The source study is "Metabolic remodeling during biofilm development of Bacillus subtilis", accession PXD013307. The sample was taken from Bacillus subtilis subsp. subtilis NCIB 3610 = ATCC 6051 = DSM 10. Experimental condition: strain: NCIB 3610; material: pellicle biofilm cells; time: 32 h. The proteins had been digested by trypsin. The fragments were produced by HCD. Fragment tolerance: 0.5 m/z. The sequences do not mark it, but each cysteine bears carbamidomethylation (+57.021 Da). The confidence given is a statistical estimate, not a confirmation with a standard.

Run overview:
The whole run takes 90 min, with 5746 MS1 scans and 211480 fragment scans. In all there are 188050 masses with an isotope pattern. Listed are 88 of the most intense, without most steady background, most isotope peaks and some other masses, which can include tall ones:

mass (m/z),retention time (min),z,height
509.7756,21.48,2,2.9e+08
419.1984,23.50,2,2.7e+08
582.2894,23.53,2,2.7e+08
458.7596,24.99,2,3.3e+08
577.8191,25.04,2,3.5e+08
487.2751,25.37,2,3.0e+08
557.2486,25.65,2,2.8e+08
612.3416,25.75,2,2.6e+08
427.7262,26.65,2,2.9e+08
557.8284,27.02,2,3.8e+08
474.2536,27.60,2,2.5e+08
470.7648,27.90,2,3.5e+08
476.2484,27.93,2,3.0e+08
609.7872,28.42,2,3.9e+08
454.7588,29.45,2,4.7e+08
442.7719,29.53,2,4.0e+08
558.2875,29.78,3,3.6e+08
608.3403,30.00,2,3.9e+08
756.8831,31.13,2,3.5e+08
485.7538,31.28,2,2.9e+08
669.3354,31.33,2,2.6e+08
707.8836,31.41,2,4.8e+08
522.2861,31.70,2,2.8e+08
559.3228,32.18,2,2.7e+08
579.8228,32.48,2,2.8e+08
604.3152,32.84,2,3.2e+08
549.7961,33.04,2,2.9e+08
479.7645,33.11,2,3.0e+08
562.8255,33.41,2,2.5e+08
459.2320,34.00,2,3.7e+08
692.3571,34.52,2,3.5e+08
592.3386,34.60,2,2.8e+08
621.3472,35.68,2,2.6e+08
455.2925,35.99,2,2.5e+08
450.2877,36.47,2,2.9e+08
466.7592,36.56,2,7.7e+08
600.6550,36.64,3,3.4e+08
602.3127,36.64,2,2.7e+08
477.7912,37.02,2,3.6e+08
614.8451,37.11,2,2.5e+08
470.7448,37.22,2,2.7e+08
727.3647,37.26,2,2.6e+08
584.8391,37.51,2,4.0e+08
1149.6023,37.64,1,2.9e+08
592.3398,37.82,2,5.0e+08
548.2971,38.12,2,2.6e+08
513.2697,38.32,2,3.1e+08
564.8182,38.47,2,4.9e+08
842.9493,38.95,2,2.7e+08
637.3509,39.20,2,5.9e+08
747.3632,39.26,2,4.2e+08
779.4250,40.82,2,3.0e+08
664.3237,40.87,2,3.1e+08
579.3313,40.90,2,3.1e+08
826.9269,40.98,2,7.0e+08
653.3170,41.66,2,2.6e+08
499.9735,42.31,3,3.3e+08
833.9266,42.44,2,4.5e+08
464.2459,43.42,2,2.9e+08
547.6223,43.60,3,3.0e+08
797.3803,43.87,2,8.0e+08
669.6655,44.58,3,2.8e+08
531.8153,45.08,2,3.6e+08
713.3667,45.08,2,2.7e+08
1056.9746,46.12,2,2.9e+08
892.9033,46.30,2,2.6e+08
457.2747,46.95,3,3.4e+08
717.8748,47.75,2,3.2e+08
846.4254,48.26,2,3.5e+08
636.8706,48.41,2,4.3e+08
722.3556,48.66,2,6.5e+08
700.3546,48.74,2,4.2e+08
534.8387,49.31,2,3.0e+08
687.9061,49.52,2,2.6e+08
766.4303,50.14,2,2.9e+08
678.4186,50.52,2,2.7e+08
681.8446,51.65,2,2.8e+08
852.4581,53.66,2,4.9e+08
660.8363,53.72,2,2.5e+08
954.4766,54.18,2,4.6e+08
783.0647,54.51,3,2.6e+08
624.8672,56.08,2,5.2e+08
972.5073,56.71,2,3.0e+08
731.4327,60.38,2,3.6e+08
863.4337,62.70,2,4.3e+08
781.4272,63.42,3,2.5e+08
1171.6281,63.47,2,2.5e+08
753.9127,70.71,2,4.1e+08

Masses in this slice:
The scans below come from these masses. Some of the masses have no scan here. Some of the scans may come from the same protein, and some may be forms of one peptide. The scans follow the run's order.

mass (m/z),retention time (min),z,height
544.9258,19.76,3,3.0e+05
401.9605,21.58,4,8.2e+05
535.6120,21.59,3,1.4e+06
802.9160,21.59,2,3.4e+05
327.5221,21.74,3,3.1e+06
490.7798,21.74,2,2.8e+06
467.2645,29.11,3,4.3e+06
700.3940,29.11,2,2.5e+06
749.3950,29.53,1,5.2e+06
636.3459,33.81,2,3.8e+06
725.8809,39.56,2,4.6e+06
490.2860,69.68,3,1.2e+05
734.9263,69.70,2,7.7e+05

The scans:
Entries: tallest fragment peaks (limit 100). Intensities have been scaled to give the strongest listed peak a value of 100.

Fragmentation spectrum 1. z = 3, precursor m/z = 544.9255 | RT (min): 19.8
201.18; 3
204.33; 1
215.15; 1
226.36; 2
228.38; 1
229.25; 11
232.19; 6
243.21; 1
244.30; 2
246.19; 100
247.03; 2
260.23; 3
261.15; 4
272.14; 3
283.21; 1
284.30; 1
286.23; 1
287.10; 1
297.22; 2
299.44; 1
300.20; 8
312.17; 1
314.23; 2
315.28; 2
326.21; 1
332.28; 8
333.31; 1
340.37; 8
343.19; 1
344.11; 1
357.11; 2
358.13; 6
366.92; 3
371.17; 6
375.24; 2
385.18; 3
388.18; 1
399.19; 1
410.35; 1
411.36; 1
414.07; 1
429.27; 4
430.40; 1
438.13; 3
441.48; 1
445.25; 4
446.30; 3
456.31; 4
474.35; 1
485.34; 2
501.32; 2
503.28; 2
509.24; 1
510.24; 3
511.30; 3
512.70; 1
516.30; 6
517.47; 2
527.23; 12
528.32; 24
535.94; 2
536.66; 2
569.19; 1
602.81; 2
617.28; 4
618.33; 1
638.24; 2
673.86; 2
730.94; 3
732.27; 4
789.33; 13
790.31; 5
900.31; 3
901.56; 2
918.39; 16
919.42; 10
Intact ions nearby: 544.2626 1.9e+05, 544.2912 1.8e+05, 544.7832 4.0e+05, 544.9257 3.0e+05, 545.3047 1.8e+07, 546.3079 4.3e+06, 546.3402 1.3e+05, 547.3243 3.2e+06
Assignments:
y2 +IK 260.23
y11 2+ 602.81
y12 2+ +A 638.24
y14 2+ +NA 730.94
b4 358.13
b5 +A 429.27
y4-NH3 445.25
b5 isotope 430.40
Candidate: TANAAAGHDQAYSDIK, strong
From: Uncharacterized protein YqiK (yqiK, P54527)

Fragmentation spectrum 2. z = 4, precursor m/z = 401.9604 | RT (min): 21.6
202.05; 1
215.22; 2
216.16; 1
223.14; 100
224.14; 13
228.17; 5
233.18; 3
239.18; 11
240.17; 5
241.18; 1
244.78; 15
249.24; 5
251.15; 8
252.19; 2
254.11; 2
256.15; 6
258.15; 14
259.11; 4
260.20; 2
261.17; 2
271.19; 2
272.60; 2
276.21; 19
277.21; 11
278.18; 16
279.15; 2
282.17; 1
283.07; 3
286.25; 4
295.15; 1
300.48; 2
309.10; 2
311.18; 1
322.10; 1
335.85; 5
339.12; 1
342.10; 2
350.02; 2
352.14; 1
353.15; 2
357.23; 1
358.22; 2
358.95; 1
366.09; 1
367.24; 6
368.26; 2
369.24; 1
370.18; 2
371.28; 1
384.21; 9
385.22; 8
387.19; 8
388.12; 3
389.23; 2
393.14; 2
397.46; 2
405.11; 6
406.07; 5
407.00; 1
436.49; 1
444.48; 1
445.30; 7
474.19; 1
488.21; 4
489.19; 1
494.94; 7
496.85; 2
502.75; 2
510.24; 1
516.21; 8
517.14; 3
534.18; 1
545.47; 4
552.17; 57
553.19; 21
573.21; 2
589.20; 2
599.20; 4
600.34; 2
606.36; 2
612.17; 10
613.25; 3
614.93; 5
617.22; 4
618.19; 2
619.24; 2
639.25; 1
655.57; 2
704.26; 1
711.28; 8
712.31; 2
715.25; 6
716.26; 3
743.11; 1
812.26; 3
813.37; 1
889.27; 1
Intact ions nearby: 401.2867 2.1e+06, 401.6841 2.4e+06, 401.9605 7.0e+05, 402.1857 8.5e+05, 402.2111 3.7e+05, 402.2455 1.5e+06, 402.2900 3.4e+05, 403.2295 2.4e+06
Assignments:
y2 +MK 278.18
y3 +D 393.14
b2 +VR 256.15
b4 +PY 516.21
b5 +T 617.22
b2-NH3 239.18
a2 228.17
b4 isotope 517.14
b5 isotope 618.19
Candidate: VRPYTVNRPEDMK, very strong
From: Uncharacterized protein YqiK (yqiK, P54527)

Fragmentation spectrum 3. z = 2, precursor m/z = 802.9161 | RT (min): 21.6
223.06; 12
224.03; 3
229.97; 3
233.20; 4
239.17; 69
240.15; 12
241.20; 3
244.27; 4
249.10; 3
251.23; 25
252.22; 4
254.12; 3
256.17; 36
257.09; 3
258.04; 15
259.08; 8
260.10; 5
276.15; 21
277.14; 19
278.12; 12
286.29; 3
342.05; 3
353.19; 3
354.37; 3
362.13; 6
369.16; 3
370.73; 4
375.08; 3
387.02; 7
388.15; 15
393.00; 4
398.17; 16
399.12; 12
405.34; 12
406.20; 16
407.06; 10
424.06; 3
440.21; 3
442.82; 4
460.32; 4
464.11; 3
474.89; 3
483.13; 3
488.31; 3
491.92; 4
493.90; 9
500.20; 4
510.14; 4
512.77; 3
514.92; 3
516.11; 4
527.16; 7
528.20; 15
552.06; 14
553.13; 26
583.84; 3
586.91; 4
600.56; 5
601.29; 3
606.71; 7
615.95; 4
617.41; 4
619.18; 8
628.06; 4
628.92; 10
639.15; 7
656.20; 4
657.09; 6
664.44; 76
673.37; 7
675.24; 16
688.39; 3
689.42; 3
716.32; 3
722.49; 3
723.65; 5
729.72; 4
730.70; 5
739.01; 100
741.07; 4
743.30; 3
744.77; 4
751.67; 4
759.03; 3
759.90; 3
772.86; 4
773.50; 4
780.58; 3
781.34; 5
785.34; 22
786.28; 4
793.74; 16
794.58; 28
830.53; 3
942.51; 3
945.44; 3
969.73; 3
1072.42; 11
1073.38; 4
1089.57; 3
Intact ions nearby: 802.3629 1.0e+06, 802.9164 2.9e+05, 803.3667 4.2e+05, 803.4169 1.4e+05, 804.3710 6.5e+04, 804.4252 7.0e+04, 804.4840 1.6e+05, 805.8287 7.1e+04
Assignments:
y5 619.18
y6 2+ +R 388.15
y9 +TVN 1089.57
y11 2+ +PY 675.24
b2 +VR 256.17
b3 +P 353.19
b5 +YT 617.41
b6 +V 716.32
b7 +N 830.53
b8 2+ +R 493.90
b11 2+ +PED 664.44
y5-H2O 601.29
y9-NH3 1072.42
b2-NH3 239.17
a4 488.31
precursor-H2O 2+ 793.74
y9-NH3 isotope 1073.38
Candidate: VRPYTVNRPEDMK, very strong
From: Uncharacterized protein YqiK (yqiK, P54527)

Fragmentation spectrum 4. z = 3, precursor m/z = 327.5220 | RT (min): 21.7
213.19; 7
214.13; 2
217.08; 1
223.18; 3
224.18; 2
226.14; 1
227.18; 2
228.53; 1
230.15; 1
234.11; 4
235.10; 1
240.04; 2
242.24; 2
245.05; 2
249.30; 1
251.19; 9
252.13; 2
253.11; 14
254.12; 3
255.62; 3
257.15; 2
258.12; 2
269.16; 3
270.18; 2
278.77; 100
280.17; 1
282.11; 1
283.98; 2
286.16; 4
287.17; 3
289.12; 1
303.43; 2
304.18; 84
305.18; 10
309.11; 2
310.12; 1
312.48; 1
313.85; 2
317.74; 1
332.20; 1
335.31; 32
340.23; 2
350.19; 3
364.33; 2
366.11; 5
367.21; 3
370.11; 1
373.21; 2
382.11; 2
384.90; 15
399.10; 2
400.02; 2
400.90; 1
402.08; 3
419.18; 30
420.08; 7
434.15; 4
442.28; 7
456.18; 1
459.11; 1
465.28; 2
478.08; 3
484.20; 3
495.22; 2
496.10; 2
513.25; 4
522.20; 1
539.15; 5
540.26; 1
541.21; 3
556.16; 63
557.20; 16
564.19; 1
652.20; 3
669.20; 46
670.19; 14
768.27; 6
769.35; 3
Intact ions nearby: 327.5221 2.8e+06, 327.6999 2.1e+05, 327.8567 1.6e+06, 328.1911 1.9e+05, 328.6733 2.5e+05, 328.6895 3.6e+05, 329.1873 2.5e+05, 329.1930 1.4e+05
Assignments:
y2 +ER 304.18
y3 +D 419.18
y4 +H 556.16
y4 2+ 278.77
y5 +I 669.20
y5 2+ 335.31
y6 +V 768.27
y6 2+ 384.90
y7 2+ +V 434.15
y2-H2O 286.16
y6-H2O 3+ or y6-NH3 3+ 251.19
y3 isotope 420.08
y4 isotope 557.20
y5 isotope 670.19
y6 isotope 769.35
Candidate: IVVIHDER, very strong
From: Uncharacterized protein YqiK (yqiK, P54527)

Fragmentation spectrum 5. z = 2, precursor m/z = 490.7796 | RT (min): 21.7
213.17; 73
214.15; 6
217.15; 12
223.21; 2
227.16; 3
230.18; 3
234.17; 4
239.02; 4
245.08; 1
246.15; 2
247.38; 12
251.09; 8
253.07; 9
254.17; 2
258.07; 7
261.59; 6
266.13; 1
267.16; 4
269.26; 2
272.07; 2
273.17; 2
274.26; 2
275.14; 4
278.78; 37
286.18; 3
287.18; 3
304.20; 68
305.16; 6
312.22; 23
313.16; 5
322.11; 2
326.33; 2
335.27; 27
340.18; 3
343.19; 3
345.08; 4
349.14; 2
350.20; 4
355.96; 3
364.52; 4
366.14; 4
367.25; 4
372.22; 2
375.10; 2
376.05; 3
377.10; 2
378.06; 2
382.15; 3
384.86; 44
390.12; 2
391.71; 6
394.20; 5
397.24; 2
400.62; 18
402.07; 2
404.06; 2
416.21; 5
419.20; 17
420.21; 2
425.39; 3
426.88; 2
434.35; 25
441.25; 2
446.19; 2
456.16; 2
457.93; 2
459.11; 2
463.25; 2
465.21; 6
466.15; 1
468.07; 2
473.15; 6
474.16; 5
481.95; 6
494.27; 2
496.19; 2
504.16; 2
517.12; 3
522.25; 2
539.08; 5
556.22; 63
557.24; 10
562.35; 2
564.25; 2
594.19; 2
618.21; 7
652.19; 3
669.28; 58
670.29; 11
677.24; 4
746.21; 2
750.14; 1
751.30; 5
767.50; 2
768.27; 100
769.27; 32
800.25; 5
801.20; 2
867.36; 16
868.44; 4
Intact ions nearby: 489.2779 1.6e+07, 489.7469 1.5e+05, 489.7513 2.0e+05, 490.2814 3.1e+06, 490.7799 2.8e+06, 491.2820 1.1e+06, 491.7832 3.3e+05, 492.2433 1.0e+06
The same neutral mass as scan 4, at another charge and at about the same time. The peaks in common include scan 4's y3, y4, y4 2+, y5, y5 2+, y6, y6 2+ and y7 2+.
Assignments:
y2 +ER 304.20
y3 +D 419.20
y4 +H 556.22
y4 2+ 278.78
y5 +I 669.28
y5 2+ 335.27
y6 +V 768.27
y6 2+ 384.86
y7 +V 867.36
y7 2+ 434.35
b2 +IV 213.17
b3 +V 312.22
b4 +I 425.39
y2-H2O 286.18
y3 isotope 420.21
y4 isotope 557.24
y5 isotope 670.29
y6 isotope 769.27
y7 isotope 868.44
Candidate: IVVIHDER, very strong
From: Uncharacterized protein YqiK (yqiK, P54527)

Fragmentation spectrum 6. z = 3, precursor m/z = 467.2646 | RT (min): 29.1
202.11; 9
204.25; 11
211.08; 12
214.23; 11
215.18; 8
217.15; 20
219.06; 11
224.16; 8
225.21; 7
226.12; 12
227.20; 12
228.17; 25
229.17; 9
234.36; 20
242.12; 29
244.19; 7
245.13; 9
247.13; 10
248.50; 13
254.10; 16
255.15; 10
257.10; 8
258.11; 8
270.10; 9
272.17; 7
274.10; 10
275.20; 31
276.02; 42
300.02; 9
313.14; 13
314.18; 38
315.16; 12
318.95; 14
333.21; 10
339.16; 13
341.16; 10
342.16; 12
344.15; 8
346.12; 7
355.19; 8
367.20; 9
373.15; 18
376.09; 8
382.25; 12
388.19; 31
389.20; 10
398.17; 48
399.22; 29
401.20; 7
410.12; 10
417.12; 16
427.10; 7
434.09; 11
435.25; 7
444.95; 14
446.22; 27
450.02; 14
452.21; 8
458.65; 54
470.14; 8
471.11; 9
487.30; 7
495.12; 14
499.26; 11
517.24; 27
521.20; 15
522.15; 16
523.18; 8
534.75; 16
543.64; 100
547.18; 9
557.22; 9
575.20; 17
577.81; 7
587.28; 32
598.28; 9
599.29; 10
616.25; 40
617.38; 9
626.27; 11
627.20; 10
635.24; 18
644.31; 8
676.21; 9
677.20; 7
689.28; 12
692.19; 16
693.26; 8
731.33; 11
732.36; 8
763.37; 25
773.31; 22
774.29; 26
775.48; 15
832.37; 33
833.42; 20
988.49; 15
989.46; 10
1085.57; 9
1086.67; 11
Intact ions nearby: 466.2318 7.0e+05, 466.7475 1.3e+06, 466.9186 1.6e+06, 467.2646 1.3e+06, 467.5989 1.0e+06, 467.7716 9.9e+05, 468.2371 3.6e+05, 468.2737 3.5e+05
Assignments:
y2 +KK 275.20
y3 +L 388.19
y4 +V 487.30
y4 2+ 244.19
y5 +E 616.25
y6 +D 731.33
y7 +T 832.37
y9 +GV 988.49
y10 +P 1085.57
y10 2+ 543.64
y11 2+ +S 587.28
y12 2+ +N 644.31
b2 +IN 228.17
y2-H2O 257.10
y11-H2O 2+ 577.81
y3 isotope 389.20
y5 isotope 617.38
y7 isotope 833.42
y9 isotope 989.46
Candidate: INSPGVTDEVLKK, weak; LNSPGVTDEVLKK, weak
From: Uncharacterized protein YqiK (yqiK, P54527)

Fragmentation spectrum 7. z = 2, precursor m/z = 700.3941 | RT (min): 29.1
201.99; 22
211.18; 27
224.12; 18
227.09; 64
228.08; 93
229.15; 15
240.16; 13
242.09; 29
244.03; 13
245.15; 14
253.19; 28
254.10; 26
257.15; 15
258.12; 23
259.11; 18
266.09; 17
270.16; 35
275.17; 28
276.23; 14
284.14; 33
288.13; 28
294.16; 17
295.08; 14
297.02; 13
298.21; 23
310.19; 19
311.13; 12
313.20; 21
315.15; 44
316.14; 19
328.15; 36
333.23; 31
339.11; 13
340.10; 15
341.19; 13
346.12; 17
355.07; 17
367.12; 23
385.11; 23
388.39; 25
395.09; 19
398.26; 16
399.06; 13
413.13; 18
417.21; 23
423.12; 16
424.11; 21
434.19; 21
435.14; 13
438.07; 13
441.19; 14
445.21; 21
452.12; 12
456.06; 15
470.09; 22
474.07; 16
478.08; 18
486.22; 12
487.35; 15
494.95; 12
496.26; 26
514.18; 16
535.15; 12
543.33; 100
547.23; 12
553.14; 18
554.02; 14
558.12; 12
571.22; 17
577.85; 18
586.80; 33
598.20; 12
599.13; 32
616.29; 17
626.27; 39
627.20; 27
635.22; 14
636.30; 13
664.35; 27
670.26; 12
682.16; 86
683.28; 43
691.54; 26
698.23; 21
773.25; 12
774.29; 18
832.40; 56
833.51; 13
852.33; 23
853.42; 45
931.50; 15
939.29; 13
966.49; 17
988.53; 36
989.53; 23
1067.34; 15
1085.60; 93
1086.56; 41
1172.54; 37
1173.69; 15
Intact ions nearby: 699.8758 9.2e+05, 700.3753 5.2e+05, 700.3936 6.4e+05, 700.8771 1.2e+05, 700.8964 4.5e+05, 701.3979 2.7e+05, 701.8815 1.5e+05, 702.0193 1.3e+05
Assignments:
y2 +KK 275.17
y3 +L 388.39
y4 +V 487.35
y5 +E 616.29
y7 +TD 832.40
y8 +V 931.50
y9 +G 988.53
y9 2+ 494.95
y10 +P 1085.60
y10 2+ 543.33
y11 +S 1172.54
y11 2+ 586.80
b2 +IN 228.08
b3 +S 315.15
y2-H2O 257.15
y2-NH3 258.12
b3-NH3 298.21
b4-NH3 395.09
b5-NH3 452.12
a5 441.19
precursor-H2O 2+ 691.54
y7 isotope 833.51
y9 isotope 989.53
y10 isotope 1086.56
y11 isotope 1173.69
Candidate: INSPGVTDEVLKK, weak; LNSPGVTDEVLKK, weak
From: Uncharacterized protein YqiK (yqiK, P54527)

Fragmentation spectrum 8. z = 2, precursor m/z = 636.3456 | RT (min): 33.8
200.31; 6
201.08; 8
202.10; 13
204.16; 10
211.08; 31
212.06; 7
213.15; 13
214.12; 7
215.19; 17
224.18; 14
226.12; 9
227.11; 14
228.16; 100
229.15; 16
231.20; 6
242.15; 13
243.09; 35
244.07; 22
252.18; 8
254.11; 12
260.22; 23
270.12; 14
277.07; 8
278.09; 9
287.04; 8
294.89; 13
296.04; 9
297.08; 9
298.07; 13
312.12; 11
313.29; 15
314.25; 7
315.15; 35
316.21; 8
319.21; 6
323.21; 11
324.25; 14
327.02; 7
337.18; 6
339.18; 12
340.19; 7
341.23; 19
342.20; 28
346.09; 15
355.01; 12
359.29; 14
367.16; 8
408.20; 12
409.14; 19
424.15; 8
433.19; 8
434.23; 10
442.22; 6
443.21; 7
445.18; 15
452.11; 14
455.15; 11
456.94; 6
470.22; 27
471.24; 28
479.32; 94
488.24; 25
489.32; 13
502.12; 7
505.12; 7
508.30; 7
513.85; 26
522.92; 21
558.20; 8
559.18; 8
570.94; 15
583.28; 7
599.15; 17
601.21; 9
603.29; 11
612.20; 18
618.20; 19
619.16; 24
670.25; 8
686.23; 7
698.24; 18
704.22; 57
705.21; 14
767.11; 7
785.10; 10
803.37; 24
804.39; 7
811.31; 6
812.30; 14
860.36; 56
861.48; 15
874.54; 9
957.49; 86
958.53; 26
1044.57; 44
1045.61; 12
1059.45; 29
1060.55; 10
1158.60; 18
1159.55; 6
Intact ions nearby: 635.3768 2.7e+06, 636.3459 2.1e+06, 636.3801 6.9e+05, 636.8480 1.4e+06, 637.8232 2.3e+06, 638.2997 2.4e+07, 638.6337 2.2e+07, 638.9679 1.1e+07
Assignments:
y2 +LK 260.22
y3 +V 359.29
y4 +E 488.24
y5 +D 603.29
y6 +T 704.22
y7 +V 803.37
y8 +G 860.36
y9 +P 957.49
y9 2+ 479.32
y10 +S 1044.57
y10 2+ 522.92
y11 +N 1158.60
b2 +IN 228.16
b3 +S 315.15
y2-H2O 242.15
y3-H2O 341.23
y3-NH3 342.20
y4-NH3 471.24
b2-NH3 211.08
b3-H2O 297.08
b3-NH3 298.07
b5-NH3 452.11
a3 287.04
y4-H2O or y9-H2O 2+ 470.22
y6 isotope 705.21
y7 isotope 804.39
y8 isotope 861.48
y9 isotope 958.53
y10 isotope 1045.61
y11 isotope 1159.55
Candidate: INSPGVTDEVLK, weak; LNSPGVTDEVLK, weak
From: Uncharacterized protein YqiK (yqiK, P54527)

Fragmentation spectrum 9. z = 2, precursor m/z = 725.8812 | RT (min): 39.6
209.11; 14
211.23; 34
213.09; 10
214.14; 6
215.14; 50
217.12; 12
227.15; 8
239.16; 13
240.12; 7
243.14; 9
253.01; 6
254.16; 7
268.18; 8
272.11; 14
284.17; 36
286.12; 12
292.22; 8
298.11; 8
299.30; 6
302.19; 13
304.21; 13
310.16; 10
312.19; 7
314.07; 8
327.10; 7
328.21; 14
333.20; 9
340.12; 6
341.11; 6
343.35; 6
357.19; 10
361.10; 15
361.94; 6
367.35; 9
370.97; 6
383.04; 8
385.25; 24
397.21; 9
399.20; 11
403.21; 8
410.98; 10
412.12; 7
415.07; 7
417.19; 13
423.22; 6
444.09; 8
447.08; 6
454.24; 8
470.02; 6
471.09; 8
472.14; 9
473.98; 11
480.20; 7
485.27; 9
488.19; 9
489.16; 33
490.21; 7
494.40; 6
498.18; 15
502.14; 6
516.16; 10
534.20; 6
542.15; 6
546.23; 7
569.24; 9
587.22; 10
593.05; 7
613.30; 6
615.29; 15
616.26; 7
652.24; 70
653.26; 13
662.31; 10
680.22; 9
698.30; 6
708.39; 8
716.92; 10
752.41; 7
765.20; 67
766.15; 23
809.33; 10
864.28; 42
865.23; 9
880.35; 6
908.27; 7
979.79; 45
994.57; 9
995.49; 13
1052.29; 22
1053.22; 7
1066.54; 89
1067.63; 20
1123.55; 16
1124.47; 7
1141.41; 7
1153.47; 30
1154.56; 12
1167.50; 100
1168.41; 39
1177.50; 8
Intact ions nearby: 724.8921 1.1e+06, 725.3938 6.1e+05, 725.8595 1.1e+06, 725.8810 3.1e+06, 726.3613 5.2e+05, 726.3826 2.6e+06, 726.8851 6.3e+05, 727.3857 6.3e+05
Assignments:
y3 +ADR 361.10
y4 +Q 489.16
y5 +Y 652.24
y6 +L 765.20
y7 +V 864.28
y9 +SD 1066.54
y10 +T 1167.50
b3 +AVL 284.17
b4 +T 385.25
b6 +SD 587.22
y2-H2O 272.11
y4-H2O 471.09
b5-H2O 454.24
b6-H2O 569.24
a4 357.19
b5 or y4-NH3 472.14
precursor-H2O 2+ 716.92
y5 isotope 653.26
y6 isotope 766.15
y7 isotope 865.23
y9 isotope 1067.63
y10 isotope 1168.41
Candidate: AVLTSDVLYQADR, very strong
From: Uncharacterized protein YqiK (yqiK, P54527)

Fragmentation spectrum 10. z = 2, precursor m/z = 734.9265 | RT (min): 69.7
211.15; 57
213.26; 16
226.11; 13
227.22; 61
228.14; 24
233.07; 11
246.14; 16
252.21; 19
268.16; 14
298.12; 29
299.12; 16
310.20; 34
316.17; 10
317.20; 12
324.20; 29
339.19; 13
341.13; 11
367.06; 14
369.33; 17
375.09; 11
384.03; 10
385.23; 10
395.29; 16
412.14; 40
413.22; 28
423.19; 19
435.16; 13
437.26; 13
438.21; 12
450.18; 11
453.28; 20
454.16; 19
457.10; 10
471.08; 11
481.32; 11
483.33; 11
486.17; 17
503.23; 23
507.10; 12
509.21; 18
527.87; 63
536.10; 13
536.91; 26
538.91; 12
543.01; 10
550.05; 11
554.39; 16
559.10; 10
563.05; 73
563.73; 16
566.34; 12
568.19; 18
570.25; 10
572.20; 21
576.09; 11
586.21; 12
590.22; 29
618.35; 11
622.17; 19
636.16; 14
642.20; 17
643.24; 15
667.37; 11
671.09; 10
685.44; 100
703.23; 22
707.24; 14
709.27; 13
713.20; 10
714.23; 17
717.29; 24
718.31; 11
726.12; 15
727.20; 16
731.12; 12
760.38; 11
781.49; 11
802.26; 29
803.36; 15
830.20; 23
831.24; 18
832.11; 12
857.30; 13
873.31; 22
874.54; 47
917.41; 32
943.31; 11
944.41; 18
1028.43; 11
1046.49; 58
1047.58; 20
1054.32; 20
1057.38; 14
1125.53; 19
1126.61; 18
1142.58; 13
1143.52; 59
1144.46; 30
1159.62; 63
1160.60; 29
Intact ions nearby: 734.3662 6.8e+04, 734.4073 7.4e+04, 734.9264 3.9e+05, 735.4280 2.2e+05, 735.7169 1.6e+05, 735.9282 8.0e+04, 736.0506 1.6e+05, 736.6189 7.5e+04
Assignments:
y2 +VK 246.14
y3 +A 317.20
y4 +W 503.23
y5 +S 590.22
y6 +L 703.23
y7 +V 802.26
y8 +D 917.41
y9 +E 1046.49
y10 +L 1159.62
y12 2+ +PL 685.44
b3 +VPL 310.20
b4 +L 423.19
b6 +ED 667.37
a4 395.29
precursor-H2O 2+ 726.12
y7 isotope 803.36
y9 isotope 1047.58
y10 isotope 1160.60
Candidate: VPLLEDVLSWAVK, very strong
From: Uncharacterized protein YqiK (yqiK, P54527)

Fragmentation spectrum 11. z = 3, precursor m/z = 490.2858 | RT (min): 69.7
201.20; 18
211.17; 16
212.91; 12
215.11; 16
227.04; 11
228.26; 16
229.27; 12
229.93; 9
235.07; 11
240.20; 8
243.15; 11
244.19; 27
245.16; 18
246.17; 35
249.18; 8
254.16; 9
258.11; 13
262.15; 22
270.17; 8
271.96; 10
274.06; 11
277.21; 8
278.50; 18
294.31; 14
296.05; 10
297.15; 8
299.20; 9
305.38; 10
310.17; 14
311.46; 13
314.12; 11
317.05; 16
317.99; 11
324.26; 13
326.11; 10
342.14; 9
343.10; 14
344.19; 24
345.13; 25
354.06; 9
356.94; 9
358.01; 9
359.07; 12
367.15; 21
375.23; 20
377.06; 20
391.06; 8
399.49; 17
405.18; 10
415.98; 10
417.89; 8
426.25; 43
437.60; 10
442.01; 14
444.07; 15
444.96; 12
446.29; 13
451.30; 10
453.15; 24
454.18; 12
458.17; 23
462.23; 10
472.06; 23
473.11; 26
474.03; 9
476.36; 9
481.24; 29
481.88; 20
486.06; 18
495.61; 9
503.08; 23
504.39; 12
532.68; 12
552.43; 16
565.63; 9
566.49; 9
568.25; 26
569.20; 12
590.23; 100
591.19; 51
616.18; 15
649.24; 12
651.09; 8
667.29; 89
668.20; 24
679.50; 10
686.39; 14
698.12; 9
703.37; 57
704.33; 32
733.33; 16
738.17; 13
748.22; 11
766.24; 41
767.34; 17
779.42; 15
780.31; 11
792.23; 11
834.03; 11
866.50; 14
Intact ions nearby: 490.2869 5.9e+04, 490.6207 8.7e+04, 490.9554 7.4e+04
The same neutral mass as scan 10, in a different charge state and at about the same time. The peaks in common include scan 10's b3, b6, y2, y3, y5 and y6.
Assignments:
y2 +VK 246.17
y3 +A 317.05
y5 +SW 590.23
y6 +L 703.37
b3 +VPL 310.17
b6 +LED 667.29
b7 +V 766.24
b4-H2O 405.18
y5 isotope 591.19
b6 isotope 668.20
y6 isotope 704.33
b7 isotope 767.34
Candidate: VPLLEDVLSWAVK, very strong
From: Uncharacterized protein YqiK (yqiK, P54527)

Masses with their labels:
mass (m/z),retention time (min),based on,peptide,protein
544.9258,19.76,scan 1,TANAAAGHDQAYSDIK,yqiK
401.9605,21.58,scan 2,VRPYTVNRPEDMK,yqiK
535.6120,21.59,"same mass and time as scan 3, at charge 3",VRPYTVNRPEDMK,yqiK
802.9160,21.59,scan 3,VRPYTVNRPEDMK,yqiK
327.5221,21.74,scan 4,IVVIHDER,yqiK
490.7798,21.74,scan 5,IVVIHDER,yqiK
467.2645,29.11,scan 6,INSPGVTDEVLKK (I or L uncertain),yqiK
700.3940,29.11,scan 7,INSPGVTDEVLKK (I or L uncertain),yqiK
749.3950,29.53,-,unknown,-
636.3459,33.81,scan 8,INSPGVTDEVLK (I or L uncertain),yqiK
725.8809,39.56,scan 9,AVLTSDVLYQADR,yqiK
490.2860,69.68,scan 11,VPLLEDVLSWAVK,yqiK
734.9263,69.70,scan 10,VPLLEDVLSWAVK,yqiK

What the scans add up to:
- Scans 1, 2, 3, 4, 5, 6, 7, 8, 9, 10 and 11: 7 peptides of Uncharacterized protein YqiK (yqiK, P54527). These scans cover residues 45-52, 73-101, 160-172, 186-198 and 206-218 of its 243 residues.